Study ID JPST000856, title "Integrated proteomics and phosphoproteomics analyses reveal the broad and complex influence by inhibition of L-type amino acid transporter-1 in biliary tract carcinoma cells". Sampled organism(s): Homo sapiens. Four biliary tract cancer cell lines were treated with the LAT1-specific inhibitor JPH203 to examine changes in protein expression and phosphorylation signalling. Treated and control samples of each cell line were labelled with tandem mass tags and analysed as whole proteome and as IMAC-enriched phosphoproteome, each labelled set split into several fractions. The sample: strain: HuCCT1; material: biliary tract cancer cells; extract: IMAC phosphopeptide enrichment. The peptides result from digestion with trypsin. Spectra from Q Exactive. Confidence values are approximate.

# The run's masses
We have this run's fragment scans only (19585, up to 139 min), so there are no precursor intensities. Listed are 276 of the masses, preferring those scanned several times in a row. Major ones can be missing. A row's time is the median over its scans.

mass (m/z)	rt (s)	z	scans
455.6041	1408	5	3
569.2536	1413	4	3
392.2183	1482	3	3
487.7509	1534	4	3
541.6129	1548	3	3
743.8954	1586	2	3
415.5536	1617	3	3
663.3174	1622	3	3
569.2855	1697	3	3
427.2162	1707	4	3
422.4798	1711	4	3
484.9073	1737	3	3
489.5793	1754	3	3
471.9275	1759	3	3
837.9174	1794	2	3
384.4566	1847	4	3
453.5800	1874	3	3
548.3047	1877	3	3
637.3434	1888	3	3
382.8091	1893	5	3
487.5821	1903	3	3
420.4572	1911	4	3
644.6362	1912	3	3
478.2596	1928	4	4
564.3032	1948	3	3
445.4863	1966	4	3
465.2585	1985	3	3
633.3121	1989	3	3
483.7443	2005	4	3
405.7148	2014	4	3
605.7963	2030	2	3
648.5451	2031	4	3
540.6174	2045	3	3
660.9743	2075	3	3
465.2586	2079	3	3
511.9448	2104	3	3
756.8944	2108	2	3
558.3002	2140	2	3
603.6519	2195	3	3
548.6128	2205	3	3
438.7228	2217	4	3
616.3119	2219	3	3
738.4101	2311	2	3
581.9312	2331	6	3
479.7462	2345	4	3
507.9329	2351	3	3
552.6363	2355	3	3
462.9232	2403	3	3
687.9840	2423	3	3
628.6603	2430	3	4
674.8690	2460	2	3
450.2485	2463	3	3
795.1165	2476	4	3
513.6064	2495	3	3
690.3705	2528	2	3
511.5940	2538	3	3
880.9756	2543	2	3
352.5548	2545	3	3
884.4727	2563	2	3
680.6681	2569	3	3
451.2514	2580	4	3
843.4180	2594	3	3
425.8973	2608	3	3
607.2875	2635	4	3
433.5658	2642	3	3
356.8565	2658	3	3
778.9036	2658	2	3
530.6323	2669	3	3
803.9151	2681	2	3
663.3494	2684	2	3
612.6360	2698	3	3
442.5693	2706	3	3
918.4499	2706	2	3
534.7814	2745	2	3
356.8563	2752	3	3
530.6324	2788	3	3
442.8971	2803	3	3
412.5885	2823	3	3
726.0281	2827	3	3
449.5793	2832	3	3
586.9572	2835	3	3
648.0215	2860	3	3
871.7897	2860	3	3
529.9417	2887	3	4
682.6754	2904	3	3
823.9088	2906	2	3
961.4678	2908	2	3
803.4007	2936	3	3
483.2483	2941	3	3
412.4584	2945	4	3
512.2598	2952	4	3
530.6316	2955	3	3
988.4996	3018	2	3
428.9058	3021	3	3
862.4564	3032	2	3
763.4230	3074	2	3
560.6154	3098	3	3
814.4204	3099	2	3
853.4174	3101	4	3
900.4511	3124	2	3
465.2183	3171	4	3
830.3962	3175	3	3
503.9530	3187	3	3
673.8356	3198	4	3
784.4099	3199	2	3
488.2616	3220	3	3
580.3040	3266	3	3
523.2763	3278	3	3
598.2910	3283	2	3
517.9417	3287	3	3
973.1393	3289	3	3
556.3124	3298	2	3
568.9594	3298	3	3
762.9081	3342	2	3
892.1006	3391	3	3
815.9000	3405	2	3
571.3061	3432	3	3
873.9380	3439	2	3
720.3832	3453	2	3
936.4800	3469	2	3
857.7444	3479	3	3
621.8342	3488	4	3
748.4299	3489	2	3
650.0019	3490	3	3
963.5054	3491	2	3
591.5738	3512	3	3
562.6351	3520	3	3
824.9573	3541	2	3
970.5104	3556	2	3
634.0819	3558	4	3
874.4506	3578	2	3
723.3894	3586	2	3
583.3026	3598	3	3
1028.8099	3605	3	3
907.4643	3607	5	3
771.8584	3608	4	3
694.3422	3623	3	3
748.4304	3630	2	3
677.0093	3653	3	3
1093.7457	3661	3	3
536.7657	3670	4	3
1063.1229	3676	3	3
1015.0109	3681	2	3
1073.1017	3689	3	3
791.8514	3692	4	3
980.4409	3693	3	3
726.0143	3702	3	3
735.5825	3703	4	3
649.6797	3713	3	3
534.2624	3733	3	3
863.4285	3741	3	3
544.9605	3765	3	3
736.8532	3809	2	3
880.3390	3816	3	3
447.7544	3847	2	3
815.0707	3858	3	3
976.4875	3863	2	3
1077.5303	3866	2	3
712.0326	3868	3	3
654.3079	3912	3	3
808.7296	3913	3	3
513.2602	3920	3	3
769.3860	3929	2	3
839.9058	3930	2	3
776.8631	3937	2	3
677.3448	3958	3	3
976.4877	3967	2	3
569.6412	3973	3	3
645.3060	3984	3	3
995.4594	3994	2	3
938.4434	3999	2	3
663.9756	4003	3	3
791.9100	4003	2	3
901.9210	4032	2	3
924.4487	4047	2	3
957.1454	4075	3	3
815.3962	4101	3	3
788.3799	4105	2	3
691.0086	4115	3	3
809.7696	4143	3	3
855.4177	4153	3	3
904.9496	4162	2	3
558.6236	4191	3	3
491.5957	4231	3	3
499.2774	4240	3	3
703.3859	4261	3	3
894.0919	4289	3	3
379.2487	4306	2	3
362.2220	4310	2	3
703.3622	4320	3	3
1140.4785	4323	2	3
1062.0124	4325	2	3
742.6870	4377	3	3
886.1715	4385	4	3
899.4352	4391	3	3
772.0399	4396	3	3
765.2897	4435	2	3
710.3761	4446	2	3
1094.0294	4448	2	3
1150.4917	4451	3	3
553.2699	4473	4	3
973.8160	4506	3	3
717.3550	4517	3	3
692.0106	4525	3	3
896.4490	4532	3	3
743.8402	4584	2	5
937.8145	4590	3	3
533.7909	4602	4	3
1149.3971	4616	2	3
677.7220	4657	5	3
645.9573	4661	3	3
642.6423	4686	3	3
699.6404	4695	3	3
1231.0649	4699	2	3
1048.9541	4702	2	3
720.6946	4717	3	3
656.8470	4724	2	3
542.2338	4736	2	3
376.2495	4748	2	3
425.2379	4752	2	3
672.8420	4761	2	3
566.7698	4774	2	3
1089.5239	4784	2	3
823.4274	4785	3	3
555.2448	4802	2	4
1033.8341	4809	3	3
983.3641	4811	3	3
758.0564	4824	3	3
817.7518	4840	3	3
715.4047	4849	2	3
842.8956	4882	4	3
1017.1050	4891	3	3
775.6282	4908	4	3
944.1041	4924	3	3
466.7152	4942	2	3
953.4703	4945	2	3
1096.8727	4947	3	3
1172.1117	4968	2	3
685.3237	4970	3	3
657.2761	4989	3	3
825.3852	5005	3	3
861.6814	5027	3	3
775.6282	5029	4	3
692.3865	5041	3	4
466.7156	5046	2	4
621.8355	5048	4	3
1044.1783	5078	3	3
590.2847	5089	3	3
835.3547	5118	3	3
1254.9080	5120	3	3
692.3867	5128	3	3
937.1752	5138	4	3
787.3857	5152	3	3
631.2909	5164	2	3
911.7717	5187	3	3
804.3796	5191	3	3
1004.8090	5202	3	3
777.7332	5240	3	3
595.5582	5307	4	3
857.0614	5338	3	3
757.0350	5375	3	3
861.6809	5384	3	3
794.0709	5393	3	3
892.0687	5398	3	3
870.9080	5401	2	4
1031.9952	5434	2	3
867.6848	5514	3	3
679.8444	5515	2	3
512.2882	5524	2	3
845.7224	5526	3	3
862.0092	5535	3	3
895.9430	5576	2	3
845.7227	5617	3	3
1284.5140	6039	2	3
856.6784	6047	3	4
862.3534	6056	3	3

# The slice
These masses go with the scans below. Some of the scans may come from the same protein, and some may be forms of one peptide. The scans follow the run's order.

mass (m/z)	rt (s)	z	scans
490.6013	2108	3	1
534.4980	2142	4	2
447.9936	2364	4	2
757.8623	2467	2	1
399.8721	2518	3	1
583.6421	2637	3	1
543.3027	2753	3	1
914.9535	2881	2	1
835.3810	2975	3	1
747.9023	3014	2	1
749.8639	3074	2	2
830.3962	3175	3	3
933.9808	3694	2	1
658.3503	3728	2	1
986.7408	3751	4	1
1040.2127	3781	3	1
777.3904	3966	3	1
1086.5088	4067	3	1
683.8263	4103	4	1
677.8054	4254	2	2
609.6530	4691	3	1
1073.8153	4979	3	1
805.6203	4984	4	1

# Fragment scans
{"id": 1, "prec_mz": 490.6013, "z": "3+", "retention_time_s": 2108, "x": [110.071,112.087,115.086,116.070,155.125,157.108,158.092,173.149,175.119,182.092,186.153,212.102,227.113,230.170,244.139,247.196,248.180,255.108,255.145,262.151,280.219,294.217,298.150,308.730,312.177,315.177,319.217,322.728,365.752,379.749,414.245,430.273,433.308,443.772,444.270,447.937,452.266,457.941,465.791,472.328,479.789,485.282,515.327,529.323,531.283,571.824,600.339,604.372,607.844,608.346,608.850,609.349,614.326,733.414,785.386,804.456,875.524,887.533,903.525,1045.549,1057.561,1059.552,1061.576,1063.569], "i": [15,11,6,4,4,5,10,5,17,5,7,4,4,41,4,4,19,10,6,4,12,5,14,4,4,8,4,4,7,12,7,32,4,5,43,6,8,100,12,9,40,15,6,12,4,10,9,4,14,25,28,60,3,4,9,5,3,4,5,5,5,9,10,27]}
Candidate sequences:
#1 [TMT6plex]-K[TMT6plex]GNEAVAS[Phospho]R (99%)
Protein: Golgi membrane protein 1 (GOLM1, Q8NBJ4)
Marked peaks: 175.119 y1 | 294.217 b1(2+) | 322.728 b2(2+) | 379.749 b3(2+) | 887.533 b4 | 444.270 b4(2+) | 479.789 b5(2+) | 529.323 b6(2+) | 157.108 y1-18 | 158.092 y1-17 | 244.139 y2-98 | 315.177 y3-98 | 414.245 y4-98 | 485.282 y5-98 | 614.326 y6-98 | 785.386 y8-98 | 457.941 parent-98(3+) | 112.087 immonium R-17 | 230.170 intact tag

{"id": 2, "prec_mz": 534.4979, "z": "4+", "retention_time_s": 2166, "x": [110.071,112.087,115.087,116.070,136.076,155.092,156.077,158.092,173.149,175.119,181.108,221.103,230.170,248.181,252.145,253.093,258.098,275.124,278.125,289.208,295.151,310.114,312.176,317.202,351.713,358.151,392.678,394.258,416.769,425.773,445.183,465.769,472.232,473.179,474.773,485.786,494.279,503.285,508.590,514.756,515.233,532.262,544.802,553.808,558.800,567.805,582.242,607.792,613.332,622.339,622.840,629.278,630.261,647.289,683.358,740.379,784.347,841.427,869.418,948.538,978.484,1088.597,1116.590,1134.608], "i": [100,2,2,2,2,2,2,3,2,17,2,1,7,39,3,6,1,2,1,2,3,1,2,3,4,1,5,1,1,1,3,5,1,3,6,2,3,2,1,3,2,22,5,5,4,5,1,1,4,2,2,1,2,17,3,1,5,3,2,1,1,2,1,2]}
Candidate sequences: no peptide assigned

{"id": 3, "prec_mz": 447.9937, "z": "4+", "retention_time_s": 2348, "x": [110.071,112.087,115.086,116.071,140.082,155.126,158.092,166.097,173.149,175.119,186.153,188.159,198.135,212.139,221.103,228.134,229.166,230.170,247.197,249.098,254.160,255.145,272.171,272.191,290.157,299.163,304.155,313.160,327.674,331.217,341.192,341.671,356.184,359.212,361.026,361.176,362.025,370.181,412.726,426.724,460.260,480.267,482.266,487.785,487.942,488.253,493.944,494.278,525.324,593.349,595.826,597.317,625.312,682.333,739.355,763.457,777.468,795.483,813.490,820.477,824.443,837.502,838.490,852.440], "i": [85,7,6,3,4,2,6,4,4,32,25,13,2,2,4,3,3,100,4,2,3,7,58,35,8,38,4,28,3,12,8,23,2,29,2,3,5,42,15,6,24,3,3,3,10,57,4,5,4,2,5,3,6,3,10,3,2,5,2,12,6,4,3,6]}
Candidate sequences: unassigned

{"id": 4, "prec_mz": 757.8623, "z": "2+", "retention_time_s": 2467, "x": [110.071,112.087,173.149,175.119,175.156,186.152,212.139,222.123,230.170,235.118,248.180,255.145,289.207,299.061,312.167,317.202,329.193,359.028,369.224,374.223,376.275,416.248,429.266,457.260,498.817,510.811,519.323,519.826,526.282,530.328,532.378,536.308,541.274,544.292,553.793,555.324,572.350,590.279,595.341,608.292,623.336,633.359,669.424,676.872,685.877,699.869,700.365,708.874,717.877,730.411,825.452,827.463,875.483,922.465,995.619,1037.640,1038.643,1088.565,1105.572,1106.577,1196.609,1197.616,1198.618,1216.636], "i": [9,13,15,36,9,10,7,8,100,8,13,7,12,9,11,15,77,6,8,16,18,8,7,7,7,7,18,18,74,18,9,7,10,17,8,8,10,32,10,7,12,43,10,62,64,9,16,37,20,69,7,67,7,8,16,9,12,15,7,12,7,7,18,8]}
Candidate sequences:
#1 [TMT6plex]-SGM[Oxidation]S[Phospho]PPPC[Carbamidomethyl]K[TMT6plex] (99%)
Protein: Epithelial splicing regulatory protein 2 (ESRP2, Q9H6T0)
Marked peaks: 376.275 y1 | 536.308 y2 | 633.359 y3 | 730.411 y4 | 827.463 y5 | 317.202 b1 | 374.223 b2 | 457.260 b3-64 | 590.279 b4-98 | 289.207 a1 | 708.874 parent-98(2+) | 230.170 intact tag

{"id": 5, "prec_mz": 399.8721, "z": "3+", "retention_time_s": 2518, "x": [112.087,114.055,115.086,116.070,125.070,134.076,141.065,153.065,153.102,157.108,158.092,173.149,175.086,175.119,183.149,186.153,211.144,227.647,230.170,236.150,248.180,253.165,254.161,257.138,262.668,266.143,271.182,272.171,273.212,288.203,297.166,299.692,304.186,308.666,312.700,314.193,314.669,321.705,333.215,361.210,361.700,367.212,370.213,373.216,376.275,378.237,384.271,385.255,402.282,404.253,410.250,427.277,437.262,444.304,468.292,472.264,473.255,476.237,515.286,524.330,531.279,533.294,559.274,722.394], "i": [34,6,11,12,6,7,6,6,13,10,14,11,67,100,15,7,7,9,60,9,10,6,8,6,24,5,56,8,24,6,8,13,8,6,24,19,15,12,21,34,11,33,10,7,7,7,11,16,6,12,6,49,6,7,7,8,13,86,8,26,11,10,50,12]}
Candidate sequences:
#1 [TMT6plex]-MDT[Phospho]PLRR (99%)
Protein: Coiled-coil domain-containing protein 86 (CCDC86, Q9H6F5)
Marked peaks: 175.119 y1 | 444.304 y3 | 271.182 y4(2+) | 361.210 b1 | 476.237 b2 | 157.108 y1-18 | 158.092 y1-17 | 314.193 y2-17 | 427.277 y3-17 | 524.330 y4-17 | 262.668 y4-17(2+) | 312.700 y5-98(2+) | 370.213 y6-98(2+) | 559.274 b3-98 | 333.215 a1 | 367.212 parent-98(3+) | 183.149 internal-PL-28 | 211.144 internal-PL | 112.087 immonium R-17 | 230.170 intact tag

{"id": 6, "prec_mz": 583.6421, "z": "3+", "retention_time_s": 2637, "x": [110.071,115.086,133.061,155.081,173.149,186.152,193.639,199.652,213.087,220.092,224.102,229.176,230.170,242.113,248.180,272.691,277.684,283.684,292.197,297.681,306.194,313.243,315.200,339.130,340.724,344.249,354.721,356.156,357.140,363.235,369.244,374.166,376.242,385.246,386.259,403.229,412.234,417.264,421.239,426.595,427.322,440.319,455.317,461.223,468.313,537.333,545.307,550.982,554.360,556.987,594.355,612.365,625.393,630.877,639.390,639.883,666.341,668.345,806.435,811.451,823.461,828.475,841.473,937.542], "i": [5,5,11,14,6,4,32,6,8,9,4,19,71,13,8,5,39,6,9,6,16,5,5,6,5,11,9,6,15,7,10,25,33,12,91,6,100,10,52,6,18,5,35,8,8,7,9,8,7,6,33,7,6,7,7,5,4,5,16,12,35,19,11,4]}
Candidate sequences:
#1 [TMT6plex]-RVS[Phospho]GPDPK[TMT6plex]PGSN (55%)
Protein: Ubiquitin-like modifier-activating enzyme 1 (UBA1, P22314), if the peptide is right
Marked peaks: 133.061 y1 | 220.092 y2 | 374.166 y4 | 828.475 y6 | 193.639 b1(2+) | 461.223 b6(2+) | 356.156 y4-18 | 357.140 y4-17 | 811.451 y6-17 | 468.313 b2-17 | 554.360 b3-98 | 277.684 b3-98(2+) | 306.194 b4-98(2+) | 354.721 b5-98(2+) | 823.461 b6-98 | 412.234 b6-98(2+) | 639.390 b8-98(2+) | 550.982 parent-98(3+) | 224.102 internal-PGS-18 | 242.113 internal-PGS | 230.170 intact tag

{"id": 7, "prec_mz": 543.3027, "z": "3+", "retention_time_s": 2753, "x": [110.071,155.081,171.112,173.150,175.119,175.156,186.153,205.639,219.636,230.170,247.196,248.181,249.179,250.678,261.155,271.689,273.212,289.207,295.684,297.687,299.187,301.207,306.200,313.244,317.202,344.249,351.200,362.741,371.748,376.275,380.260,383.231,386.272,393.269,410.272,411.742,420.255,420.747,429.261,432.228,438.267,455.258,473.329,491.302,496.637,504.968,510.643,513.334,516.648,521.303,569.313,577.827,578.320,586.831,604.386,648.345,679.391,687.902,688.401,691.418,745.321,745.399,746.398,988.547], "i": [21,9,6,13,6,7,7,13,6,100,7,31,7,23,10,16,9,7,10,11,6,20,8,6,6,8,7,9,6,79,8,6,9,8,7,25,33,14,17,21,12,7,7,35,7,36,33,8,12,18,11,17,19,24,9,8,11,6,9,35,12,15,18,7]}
Candidate sequences:
#1 [TMT6plex]-RRS[Phospho]LDSIDK[TMT6plex] (70%)
#2 [TMT6plex]-RRS[Phospho]LDSLDK[TMT6plex] (25%)
Protein: Protein furry homolog-like (FRYL, O94915) (or a close relative)
Marked peaks for the first candidate: 376.275 y1 | 491.302 y2 | 604.386 y3 | 691.418 y4 | 386.272 b1 | 271.689 b2(2+) | 988.547 y7-98 | 306.200 b3-98(2+) | 362.741 b4-98(2+) | 420.255 b5-98(2+) | 577.827 b8-98(2+) | 510.643 parent-98(3+) | 230.170 intact tag

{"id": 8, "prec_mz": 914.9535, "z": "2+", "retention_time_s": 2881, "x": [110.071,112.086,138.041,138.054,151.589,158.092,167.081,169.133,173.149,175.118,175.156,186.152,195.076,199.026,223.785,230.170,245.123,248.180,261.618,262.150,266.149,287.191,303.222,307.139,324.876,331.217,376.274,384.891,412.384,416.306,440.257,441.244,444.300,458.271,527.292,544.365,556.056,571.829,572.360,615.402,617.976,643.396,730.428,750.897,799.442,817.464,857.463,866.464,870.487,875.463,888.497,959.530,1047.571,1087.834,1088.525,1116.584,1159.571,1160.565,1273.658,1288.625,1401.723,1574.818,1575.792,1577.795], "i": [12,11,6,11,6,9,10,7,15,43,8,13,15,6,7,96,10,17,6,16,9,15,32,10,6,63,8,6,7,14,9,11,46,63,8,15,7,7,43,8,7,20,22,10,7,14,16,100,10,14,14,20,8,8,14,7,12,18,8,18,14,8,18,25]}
Candidate sequences:
#1 [TMT6plex]-TLQASSAASSAS[Phospho]PVSR (95%)
Protein: DNA repair protein XRCC1 (XRCC1, P18887)
Marked peaks: 175.118 y1 | 262.150 y2 | 458.271 y4 | 331.217 b1 | 444.300 b2 | 572.360 b3 | 643.396 b4 | 730.428 b5 | 817.464 b6 | 888.497 b7 | 959.530 b8 | 158.092 y1-17 | 245.123 y2-17 | 440.257 y4-18 | 441.244 y4-17 | 527.292 y5-98 | 1088.525 y12-98 | 1159.571 y13-98 | 799.442 b6-18 | 870.487 b7-18 | 1273.658 b12-98 | 303.222 a1 | 416.306 a2 | 544.365 a3 | 615.402 a4 | 112.086 immonium R-17 | 230.170 intact tag

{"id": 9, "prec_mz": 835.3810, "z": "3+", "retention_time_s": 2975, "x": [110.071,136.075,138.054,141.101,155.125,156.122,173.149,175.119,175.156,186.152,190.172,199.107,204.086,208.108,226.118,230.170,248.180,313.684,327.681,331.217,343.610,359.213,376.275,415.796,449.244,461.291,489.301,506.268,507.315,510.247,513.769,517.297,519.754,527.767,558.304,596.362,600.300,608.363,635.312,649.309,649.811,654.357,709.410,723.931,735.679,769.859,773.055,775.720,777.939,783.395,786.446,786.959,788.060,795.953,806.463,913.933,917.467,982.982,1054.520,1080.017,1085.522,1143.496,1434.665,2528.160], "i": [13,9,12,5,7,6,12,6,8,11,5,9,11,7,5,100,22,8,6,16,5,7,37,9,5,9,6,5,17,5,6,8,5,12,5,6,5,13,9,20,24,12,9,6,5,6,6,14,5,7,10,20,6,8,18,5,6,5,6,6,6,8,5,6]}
Candidate sequences:
#1 [TMT6plex]-TWHERDQDM[Oxidation]SS[Phospho]PTTMK[TMT6plex] (80%)
#2 [TMT6plex]-TWHERDQDM[Oxidation]S[Phospho]SPTTMK[TMT6plex] (20%)
Protein: Nuclear factor 1 B-type (NFIB, O00712)
Marked peaks for the first candidate: 376.275 y1 | 507.315 y2 | 608.363 y3 | 709.410 y4 | 806.463 y5 | 331.217 b1 | 517.297 b2 | 654.357 b3 | 327.681 b3(2+) | 783.395 b4 | 1054.520 b6 | 527.767 b6(2+) | 649.309 b8(2+) | 489.301 a2 | 110.071 immonium H | 230.170 intact tag | 649.811 b8(2+) M+1

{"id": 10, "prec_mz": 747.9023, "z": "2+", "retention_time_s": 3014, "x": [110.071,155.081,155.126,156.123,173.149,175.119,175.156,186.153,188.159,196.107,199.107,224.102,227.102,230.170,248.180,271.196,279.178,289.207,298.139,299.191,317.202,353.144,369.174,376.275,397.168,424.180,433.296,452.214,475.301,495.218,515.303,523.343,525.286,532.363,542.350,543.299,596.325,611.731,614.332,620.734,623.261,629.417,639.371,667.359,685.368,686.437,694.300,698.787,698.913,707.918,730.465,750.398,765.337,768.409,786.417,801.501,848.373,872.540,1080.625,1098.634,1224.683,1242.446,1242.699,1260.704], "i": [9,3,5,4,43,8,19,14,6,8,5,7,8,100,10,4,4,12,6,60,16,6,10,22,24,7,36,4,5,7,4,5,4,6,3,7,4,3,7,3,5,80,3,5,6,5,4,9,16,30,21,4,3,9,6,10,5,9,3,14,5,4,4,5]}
Candidate sequences:
#1 [TMT6plex]-S[Phospho]PEAATPVGK[TMT6plex] (99%)
Protein: Protein TASOR 2 (TASOR2, Q5VWN6)
Marked peaks: 376.275 y1 | 433.296 y2 | 532.363 y3 | 629.417 y4 | 730.465 y5 | 801.501 y6 | 872.540 y7 | 1098.634 y9 | 397.168 b1 | 623.261 b3 | 694.300 b4 | 765.337 b5 | 1080.625 y9-18 | 525.286 b3-98 | 596.325 b4-98 | 667.359 b5-98 | 768.409 b6-98 | 848.373 b6-18 | 369.174 a1 | 698.913 parent-98(2+) | 298.139 internal-PEA | 230.170 intact tag

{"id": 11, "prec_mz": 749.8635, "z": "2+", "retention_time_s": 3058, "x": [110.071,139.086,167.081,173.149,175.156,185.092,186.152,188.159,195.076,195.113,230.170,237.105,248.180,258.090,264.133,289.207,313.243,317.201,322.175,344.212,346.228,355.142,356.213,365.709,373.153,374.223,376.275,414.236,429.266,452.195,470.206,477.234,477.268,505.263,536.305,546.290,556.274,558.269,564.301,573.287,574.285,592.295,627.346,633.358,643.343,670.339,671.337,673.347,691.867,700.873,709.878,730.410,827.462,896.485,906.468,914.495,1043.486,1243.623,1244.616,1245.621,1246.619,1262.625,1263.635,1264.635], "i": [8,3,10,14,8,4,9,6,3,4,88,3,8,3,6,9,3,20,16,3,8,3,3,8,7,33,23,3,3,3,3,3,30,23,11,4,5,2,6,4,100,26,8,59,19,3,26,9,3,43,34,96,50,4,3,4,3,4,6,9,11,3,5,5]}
Relative to scan 4, this peptide measures about 16.00 Da lighter. The peaks in common include that scan's b1, b2, y1, y2, y3, y4 and y5.
Candidate sequences:
#1 [TMT6plex]-SGMS[Phospho]PPPC[Carbamidomethyl]K[TMT6plex] (99%)
Protein: Epithelial splicing regulatory protein 2 (ESRP2, Q9H6T0)
Marked peaks: 376.275 y1 | 536.305 y2 | 633.358 y3 | 730.410 y4 | 365.709 y4(2+) | 827.462 y5 | 414.236 y5(2+) | 317.201 b1 | 374.223 b2 | 505.263 b3 | 896.485 y6-98 | 356.213 b2-18 | 574.285 b4-98 | 671.337 b5-98 | 289.207 a1 | 346.228 a2 | 477.268 a3 | 700.873 parent-98(2+) | 195.113 internal-PP | 258.090 internal-PC[Carbamidomethyl] | 355.142 internal-PPC[Carbamidomethyl] | 452.195 internal-PPPC[Carbamidomethyl] | 230.170 intact tag

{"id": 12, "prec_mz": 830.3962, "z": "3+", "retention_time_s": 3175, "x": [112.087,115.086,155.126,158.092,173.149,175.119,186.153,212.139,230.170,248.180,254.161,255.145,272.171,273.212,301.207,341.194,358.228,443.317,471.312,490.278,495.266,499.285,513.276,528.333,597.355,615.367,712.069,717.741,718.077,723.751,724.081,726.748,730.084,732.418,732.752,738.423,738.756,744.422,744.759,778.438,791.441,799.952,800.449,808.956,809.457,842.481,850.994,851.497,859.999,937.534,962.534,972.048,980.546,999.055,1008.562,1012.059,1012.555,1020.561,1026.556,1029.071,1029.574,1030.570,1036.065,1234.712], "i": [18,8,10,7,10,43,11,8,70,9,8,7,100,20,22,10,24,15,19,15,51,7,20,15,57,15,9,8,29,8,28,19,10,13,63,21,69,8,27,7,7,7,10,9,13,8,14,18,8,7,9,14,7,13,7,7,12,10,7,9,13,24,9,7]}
Candidate sequences:
#1 [TMT6plex]-AGLGSPERPPK[TMT6plex]T[Phospho]S[Phospho]PGS[Phospho]PR (80%)
#2 [TMT6plex]-AGLGS[Phospho]PERPPK[TMT6plex]TS[Phospho]PGS[Phospho]PR (5%)
Protein: Coiled-coil domain-containing protein 86 (CCDC86, Q9H6F5)
Marked peaks for the first candidate: 175.119 y1 | 272.171 y2 | 301.207 b1 | 358.228 b2 | 471.312 b3 | 528.333 b4 | 615.367 b5 | 499.285 b8(2+) | 158.092 y1-17 | 254.161 y2-18 | 255.145 y2-17 | 341.194 y3-98 | 495.266 y5-98 | 597.355 b5-18 | 490.278 b8-18(2+) | 273.212 a1 | 443.317 a3 | 112.087 immonium R-17 | 230.170 intact tag

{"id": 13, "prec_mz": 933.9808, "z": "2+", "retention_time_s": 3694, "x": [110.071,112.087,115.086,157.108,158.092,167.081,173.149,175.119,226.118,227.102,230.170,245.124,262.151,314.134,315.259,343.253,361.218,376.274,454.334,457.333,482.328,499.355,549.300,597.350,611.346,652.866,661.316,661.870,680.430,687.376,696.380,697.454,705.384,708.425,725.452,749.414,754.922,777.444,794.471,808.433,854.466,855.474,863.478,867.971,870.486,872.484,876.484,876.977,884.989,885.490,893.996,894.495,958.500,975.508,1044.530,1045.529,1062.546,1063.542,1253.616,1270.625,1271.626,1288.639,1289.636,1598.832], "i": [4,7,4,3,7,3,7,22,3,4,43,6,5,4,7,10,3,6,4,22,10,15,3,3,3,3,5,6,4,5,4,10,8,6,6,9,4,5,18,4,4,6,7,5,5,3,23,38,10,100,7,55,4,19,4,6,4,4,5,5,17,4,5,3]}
Candidate sequences:
#1 [TMT6plex]-LRPES[Phospho]PESLTSVSR (99%)
Protein: Coiled-coil domain-containing protein 86 (CCDC86, Q9H6F5)
Marked peaks: 175.119 y1 | 262.151 y2 | 361.218 y3 | 549.300 y5 | 749.414 y7 | 975.508 y9 | 343.253 b1 | 499.355 b2 | 725.452 b4 | 157.108 y1-18 | 158.092 y1-17 | 245.124 y2-17 | 1044.530 y10-98 | 1270.625 y12-98 | 482.328 b2-17 | 708.425 b4-17 | 794.471 b5-98 | 315.259 a1 | 697.454 a4 | 884.989 parent-98(2+) | 314.134 internal-PES | 112.087 immonium R-17 | 230.170 intact tag

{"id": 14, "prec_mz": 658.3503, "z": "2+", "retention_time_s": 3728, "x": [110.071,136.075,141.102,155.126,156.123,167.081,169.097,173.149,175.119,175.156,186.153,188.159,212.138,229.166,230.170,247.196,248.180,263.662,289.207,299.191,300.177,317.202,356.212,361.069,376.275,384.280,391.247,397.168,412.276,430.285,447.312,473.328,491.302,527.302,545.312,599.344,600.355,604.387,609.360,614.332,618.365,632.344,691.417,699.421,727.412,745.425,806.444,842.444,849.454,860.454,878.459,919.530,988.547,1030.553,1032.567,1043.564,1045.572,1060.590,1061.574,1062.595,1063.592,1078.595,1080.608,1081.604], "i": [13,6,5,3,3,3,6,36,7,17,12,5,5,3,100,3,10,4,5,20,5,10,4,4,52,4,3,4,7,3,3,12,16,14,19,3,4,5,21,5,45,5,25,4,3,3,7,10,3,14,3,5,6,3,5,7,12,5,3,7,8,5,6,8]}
Candidate sequences:
#1 [TMT6plex]-S[Phospho]LDSIDK[TMT6plex] (75%)
#2 [TMT6plex]-S[Phospho]LDSLDK[TMT6plex] (25%)
Protein: Protein furry homolog-like (FRYL, O94915) (or a close relative)
Marked peaks for the first candidate: 376.275 y1 | 491.302 y2 | 604.387 y3 | 691.417 y4 | 806.444 y5 | 919.530 y6 | 397.168 b1 | 412.276 b2-98 | 527.302 b3-98 | 614.332 b4-98 | 727.412 b5-98 | 842.444 b6-98 | 609.360 parent-98(2+) | 230.170 intact tag

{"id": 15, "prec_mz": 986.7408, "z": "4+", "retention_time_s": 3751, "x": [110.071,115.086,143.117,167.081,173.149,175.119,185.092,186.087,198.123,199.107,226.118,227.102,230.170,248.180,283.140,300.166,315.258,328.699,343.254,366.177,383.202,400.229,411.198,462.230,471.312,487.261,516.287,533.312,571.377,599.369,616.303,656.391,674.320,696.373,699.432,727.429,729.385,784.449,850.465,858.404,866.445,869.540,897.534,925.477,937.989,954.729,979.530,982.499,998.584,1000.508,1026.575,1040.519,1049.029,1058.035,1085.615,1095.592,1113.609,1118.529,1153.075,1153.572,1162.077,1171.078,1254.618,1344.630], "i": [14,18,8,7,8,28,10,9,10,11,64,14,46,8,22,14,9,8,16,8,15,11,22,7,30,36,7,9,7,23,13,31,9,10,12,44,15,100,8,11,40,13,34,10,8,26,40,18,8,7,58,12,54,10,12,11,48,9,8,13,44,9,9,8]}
Candidate sequences:
#1 [TMT6plex]-LQQGAGLESPQGQPEPGAAS[Phospho]PQRQQDLHLESPQR (99%)
Protein: Coiled-coil domain-containing protein 86 (CCDC86, Q9H6F5)
Marked peaks: 175.119 y1 | 400.229 y3 | 487.261 y4 | 616.303 y5 | 729.385 y6 | 866.445 y7 | 979.530 y8 | 343.254 b1 | 471.312 b2 | 599.369 b3 | 656.391 b4 | 727.429 b5 | 784.449 b6 | 897.534 b7 | 1026.575 b8 | 1113.609 b9 | 383.202 y3-17 | 1000.508 y18-98(2+) | 1049.029 y19-98(2+) | 1162.077 y21-98(2+) | 1254.618 y23-98(2+) | 1095.592 b9-18 | 315.258 a1 | 571.377 a3 | 699.432 a5 | 869.540 a7 | 998.584 a8 | 1085.615 a9 | 167.081 internal-SP-18 | 185.092 internal-SP | 186.087 internal-QG | 198.123 internal-PQ-28 | 199.107 internal-PE-28 | 226.118 internal-PQ | 227.102 internal-PE | 283.140 internal-PQG | 366.177 internal-DLH | 411.198 internal-PQGQ | 110.071 immonium H | 230.170 intact tag

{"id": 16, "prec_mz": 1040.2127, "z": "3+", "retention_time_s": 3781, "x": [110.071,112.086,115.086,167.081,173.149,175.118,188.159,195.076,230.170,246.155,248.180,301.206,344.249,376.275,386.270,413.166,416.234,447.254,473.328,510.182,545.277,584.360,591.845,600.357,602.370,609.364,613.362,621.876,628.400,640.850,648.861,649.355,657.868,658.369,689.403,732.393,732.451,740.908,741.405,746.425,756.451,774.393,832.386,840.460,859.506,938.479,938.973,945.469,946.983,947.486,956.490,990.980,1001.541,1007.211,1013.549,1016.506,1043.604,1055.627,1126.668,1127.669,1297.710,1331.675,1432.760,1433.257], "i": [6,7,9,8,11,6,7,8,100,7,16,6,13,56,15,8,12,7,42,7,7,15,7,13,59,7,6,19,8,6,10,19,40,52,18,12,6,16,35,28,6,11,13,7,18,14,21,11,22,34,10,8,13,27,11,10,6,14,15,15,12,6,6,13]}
Candidate sequences:
#1 [TMT6plex]-RLEQTSVRDPS[Phospho]PEADAPVLGSPEK[TMT6plex] with an M+2 precursor (99%)
Protein: Protein CASC3 (CASC3, O15234)
Marked peaks: 376.275 y1 | 602.370 y3 | 689.403 y4 | 746.425 y5 | 859.506 y6 | 1055.627 y8 | 1126.668 y9 | 386.270 b1 | 628.400 b3 | 756.451 b4 | 1043.604 b7 | 600.357 b8(2+) | 657.868 b9(2+) | 584.360 y3-18 | 591.845 b8-17(2+) | 1297.710 b9-17 | 648.861 b9-18(2+) | 649.355 b9-17(2+) | 740.908 b11-98(2+) | 946.983 b15-98(2+) | 413.166 internal-PEAD | 112.086 immonium R-17 | 230.170 intact tag | 658.369 b9(2+) M+1 | 741.405 b11-98(2+) M+1 | 947.486 b15-98(2+) M+1 | 1127.669 y9 M+1

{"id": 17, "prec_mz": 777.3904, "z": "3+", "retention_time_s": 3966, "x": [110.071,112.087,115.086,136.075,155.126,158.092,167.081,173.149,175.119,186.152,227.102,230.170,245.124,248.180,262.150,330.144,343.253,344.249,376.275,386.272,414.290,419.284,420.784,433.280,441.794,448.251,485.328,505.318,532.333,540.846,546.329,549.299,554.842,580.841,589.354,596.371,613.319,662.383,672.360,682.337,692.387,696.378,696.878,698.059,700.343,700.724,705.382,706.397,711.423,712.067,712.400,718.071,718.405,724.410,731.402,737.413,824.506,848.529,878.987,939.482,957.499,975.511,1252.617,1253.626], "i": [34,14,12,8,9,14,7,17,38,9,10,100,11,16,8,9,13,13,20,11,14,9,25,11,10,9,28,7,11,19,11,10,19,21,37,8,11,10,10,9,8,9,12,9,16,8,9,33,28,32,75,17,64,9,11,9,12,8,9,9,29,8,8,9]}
Against scan 13, this peptide measures about 463.20 Da heavier. Recurring here: scan 13's y1, y2 and y5.
Candidate sequences:
#1 [TMT6plex]-RLGGLRPES[Phospho]PES[Phospho]LTSVSR (98%)
Protein: Coiled-coil domain-containing protein 86 (CCDC86, Q9H6F5)
Marked peaks: 175.119 y1 | 262.150 y2 | 448.251 y4 | 549.299 y5 | 662.383 y6 | 386.272 b1 | 441.794 b6(2+) | 554.842 b8(2+) | 158.092 y1-17 | 245.124 y2-17 | 731.402 y7-98 | 957.499 y9-98 | 596.371 b4-17 | 433.280 b6-17(2+) | 546.329 b8-17(2+) | 589.354 b9-98(2+) | 112.087 immonium R-17 | 230.170 intact tag

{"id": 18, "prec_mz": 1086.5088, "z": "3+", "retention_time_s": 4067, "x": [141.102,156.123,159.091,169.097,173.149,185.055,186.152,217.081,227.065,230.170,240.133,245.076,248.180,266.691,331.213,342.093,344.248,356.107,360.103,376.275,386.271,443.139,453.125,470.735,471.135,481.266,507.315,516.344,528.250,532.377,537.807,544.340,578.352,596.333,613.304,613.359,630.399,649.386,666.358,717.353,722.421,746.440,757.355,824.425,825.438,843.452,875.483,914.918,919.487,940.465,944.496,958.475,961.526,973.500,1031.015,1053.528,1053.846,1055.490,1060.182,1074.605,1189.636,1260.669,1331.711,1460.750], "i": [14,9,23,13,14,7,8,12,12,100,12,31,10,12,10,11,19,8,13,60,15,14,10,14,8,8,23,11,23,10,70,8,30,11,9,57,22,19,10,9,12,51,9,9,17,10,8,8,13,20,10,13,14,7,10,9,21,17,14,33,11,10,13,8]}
Candidate sequences:
#1 [TMT6plex]-RSAS[Phospho]PDDDLGSSNWEAADLGNEERK[TMT6plex] (98%)
Protein: Small acidic protein (SMAP, O00193)
Marked peaks: 376.275 y1 | 532.377 y2 | 266.691 y2(2+) | 331.213 y3(2+) | 961.526 y6 | 481.266 y6(2+) | 1074.605 y7 | 537.807 y7(2+) | 1189.636 y8 | 1260.669 y9 | 1331.711 y10 | 666.358 y10(2+) | 1460.750 y11 | 386.271 b1 | 544.340 b3 | 944.496 y6-17 | 613.359 b4-98 | 825.438 b6-98 | 940.465 b7-98 | 470.735 b7-98(2+) | 1055.490 b8-98 | 528.250 b8-98(2+) | 613.304 b10-98(2+) | 757.355 b13-98(2+) | 914.918 b15-98(2+) | 516.344 a3 | 1053.846 parent-98(3+) | 443.139 internal-PDDD | 159.091 immonium W | 230.170 intact tag

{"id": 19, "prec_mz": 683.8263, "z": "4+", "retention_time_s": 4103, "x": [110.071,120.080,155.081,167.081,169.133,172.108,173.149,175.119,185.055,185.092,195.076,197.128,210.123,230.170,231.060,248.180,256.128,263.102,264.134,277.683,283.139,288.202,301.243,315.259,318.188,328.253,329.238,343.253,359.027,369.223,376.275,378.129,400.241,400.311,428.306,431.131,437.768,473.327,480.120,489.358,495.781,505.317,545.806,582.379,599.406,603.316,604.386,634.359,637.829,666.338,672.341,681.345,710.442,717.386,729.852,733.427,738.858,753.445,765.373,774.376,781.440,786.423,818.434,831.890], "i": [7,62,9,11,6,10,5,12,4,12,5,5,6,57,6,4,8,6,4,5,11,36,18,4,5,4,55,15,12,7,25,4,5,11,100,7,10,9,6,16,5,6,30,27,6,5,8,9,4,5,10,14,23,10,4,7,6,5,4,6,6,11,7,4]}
Candidate sequences:
#1 [TMT6plex]-VVPGQFDDADSS[Phospho]DSENRDLK[TMT6plex] (85%)
#2 [TMT6plex]-VVPGQFDDADS[Phospho]SDSENRDLK[TMT6plex] (15%)
Protein: Serine/threonine-protein kinase RIO1 (RIOK1, Q9BRS2)
Marked peaks for the first candidate: 376.275 y1 | 489.358 y2 | 604.386 y3 | 437.768 y5(2+) | 545.806 y7(2+) | 603.316 y8(2+) | 329.238 b1 | 428.306 b2 | 582.379 b4 | 710.442 b5 | 637.829 y9-98(2+) | 681.345 y10-98(2+) | 738.858 y11-98(2+) | 774.376 y12-98(2+) | 831.890 y13-98(2+) | 301.243 a1 | 400.311 a2 | 155.081 internal-PG | 169.133 internal-VP-28 | 197.128 internal-VP | 231.060 internal-DD | 263.102 internal-FD | 283.139 internal-PGQ | 378.129 internal-FDD | 120.080 immonium F | 230.170 intact tag

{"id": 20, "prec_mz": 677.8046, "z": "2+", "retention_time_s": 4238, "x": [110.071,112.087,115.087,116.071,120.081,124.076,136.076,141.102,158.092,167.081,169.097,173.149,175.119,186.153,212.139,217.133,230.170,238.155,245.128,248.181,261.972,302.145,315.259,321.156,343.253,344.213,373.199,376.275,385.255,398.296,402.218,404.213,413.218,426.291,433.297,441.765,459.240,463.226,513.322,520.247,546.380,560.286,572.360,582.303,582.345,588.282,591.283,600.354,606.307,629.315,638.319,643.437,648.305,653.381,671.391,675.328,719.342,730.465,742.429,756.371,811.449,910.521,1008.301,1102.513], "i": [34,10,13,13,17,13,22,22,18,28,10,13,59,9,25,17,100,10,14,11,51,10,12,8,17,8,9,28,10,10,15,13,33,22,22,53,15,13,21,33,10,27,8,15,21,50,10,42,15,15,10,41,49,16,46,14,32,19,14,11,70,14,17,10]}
Candidate sequences:
#1 [TMT6plex]-GGFDS[Phospho]PFYR (90%)
Protein: Hamartin (TSC1, Q92574)
Marked peaks: 175.119 y1 | 582.303 y4 | 344.213 b2 | 606.307 b4 | 158.092 y1-17 | 321.156 y2-17 | 675.328 b5-98 | 112.087 immonium R-17 | 120.081 immonium F | 136.076 immonium Y | 230.170 intact tag

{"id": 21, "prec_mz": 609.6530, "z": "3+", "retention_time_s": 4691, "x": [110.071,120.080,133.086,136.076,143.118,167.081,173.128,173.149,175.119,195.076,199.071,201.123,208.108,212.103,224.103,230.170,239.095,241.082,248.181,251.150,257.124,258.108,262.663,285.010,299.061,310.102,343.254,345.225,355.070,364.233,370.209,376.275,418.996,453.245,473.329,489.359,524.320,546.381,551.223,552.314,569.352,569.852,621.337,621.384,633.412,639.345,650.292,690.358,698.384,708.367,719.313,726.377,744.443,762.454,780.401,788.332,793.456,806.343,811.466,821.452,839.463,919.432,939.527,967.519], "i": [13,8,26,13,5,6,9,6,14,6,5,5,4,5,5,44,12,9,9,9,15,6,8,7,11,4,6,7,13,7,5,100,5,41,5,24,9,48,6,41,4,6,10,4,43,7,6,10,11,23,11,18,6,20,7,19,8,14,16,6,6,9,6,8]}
Candidate sequences: unassigned

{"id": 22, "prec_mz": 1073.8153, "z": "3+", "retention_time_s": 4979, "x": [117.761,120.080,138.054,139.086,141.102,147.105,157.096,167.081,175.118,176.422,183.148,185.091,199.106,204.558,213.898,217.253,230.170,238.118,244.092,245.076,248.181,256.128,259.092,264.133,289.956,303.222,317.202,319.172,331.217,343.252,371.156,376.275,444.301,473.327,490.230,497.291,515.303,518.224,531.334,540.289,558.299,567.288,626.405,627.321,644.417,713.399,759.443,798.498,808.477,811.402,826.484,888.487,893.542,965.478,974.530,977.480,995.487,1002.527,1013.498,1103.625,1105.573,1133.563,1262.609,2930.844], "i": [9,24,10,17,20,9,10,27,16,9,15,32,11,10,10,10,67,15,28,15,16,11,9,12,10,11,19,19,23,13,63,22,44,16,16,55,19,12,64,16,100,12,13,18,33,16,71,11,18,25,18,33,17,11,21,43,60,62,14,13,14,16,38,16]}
Candidate sequences:
#1 [TMT6plex]-TISIDENMEPSPTGDFYPSPSS[Phospho]PAAGSR (95%)
Protein: Nuclear factor 1 B-type (NFIB, O00712)
Marked peaks: 175.118 y1 | 319.172 y3 | 558.299 y6 | 331.217 b1 | 444.301 b2 | 531.334 b3 | 644.417 b4 | 759.443 b5 | 888.487 b6 | 1002.527 b7 | 1133.563 b8 | 1262.609 b9 | 540.289 y6-18 | 627.321 y7-98 | 811.402 y9-98 | 995.487 y11-98 | 626.405 b4-18 | 303.222 a1 | 974.530 a7 | 1105.573 a8 | 157.096 internal-PS-28 | 167.081 internal-PS-18 | 185.091 internal-PS | 199.106 internal-PT | 238.118 internal-PTG-18 | 244.092 internal-EN | 245.076 internal-DE | 256.128 internal-PTG | 371.156 internal-PTGD | 518.224 internal-PTGDF | 120.080 immonium F | 230.170 intact tag

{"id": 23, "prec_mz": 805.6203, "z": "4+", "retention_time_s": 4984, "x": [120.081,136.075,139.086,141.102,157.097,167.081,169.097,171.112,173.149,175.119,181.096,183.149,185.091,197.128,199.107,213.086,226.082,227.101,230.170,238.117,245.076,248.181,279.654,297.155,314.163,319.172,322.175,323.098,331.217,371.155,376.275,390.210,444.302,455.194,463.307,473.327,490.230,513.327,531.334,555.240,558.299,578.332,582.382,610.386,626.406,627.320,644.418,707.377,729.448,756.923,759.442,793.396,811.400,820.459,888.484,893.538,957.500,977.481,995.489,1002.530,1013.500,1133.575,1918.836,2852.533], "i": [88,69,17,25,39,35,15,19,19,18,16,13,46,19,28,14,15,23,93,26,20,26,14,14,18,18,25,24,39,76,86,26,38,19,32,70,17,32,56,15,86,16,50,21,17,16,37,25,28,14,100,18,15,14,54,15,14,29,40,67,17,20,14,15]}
The same neutral mass as scan 22, at another charge and at about the same time. Recurring here: scan 22's b4, b5, b6, b7, b8, y1, y3 and y6.
Candidate sequences:
#1 [TMT6plex]-TISIDENMEPSPTGDFYPSPSS[Phospho]PAAGSR (90%)
Protein: Nuclear factor 1 B-type (NFIB, O00712)
Marked peaks: 175.119 y1 | 319.172 y3 | 390.210 y4 | 558.299 y6 | 279.654 y6(2+) | 455.194 y9(2+) | 331.217 b1 | 444.302 b2 | 531.334 b3 | 644.418 b4 | 759.442 b5 | 888.484 b6 | 1002.530 b7 | 1133.575 b8 | 627.320 y7-98 | 314.163 y7-98(2+) | 811.400 y9-98 | 995.489 y11-98 | 513.327 b3-18 | 626.406 b4-18 | 141.102 internal-PA-28 | 157.097 internal-PS-28 | 167.081 internal-PS-18 | 169.097 internal-PA | 171.112 internal-PT-28 | 181.096 internal-PT-18 | 185.091 internal-PS | 199.107 internal-PT | 227.101 internal-EP | 245.076 internal-DE | 297.155 internal-PAAG | 371.155 internal-PTGD | 555.240 internal-PSPTGD | 120.081 immonium F | 136.075 immonium Y | 230.170 intact tag

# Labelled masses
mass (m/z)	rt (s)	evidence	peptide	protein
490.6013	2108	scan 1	[TMT6plex]-K[TMT6plex]GNEAVAS[Phospho]R	GOLM1
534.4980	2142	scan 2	no label	-
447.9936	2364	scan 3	no label	-
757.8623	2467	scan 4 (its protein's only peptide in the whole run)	[TMT6plex]-SGM[Oxidation]S[Phospho]PPPC[Carbamidomethyl]K[TMT6plex]	ESRP2 (rests on one peptide)
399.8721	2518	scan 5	[TMT6plex]-MDT[Phospho]PLRR	CCDC86
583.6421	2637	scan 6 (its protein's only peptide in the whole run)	[TMT6plex]-RVS[Phospho]GPDPK[TMT6plex]PGSN (uncertain)	UBA1, if the peptide is right (rests on one peptide)
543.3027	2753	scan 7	[TMT6plex]-RRS[Phospho]LDSIDK[TMT6plex] (I or L uncertain)	FRYL (or a close relative)
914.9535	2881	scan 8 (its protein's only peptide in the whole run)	[TMT6plex]-TLQASSAASSAS[Phospho]PVSR	XRCC1 (rests on one peptide)
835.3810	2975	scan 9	[TMT6plex]-TWHERDQDM[Oxidation]SS[Phospho]PTTMK[TMT6plex] (site uncertain)	NFIB
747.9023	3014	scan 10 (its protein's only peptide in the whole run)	[TMT6plex]-S[Phospho]PEAATPVGK[TMT6plex]	TASOR2 (rests on one peptide)
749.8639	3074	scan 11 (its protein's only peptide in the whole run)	[TMT6plex]-SGMS[Phospho]PPPC[Carbamidomethyl]K[TMT6plex]	ESRP2 (rests on one peptide)
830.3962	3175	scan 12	[TMT6plex]-AGLGSPERPPK[TMT6plex]T[Phospho]S[Phospho]PGS[Phospho]PR (site uncertain)	CCDC86
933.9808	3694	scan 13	[TMT6plex]-LRPES[Phospho]PESLTSVSR	CCDC86
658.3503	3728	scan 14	[TMT6plex]-S[Phospho]LDSIDK[TMT6plex] (I or L uncertain)	FRYL (or a close relative)
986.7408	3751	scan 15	[TMT6plex]-LQQGAGLESPQGQPEPGAAS[Phospho]PQRQQDLHLESPQR	CCDC86
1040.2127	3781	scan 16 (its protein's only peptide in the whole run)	[TMT6plex]-RLEQTSVRDPS[Phospho]PEADAPVLGSPEK[TMT6plex] with an M+2 precursor	CASC3 (rests on one peptide)
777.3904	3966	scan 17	[TMT6plex]-RLGGLRPES[Phospho]PES[Phospho]LTSVSR	CCDC86
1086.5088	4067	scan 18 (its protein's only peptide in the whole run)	[TMT6plex]-RSAS[Phospho]PDDDLGSSNWEAADLGNEERK[TMT6plex]	SMAP (rests on one peptide)
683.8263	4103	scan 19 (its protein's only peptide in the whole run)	[TMT6plex]-VVPGQFDDADSS[Phospho]DSENRDLK[TMT6plex] (site uncertain)	RIOK1 (rests on one peptide)
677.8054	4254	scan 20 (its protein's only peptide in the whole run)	[TMT6plex]-GGFDS[Phospho]PFYR	TSC1 (rests on one peptide)
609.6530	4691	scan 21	no label	-
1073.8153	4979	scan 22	[TMT6plex]-TISIDENMEPSPTGDFYPSPSS[Phospho]PAAGSR	NFIB
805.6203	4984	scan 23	[TMT6plex]-TISIDENMEPSPTGDFYPSPSS[Phospho]PAAGSR	NFIB

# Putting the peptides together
- Scans 5, 12, 13, 15 and 17: 5 peptides of Coiled-coil domain-containing protein 86 (CCDC86, Q9H6F5). These scans cover residues 1-7, 10-27 and 54-105 of its 360 residues.
- Scans 7 and 14: 2 peptides of Protein furry homolog-like (FRYL, O94915). These scans cover residues 2452-2460 of its 3013 residues. Each could also come from a close relative.
- Scans 9, 22 and 23: 2 peptides of Nuclear factor 1 B-type (NFIB, O00712). These scans cover residues 274-317 of its 420 residues.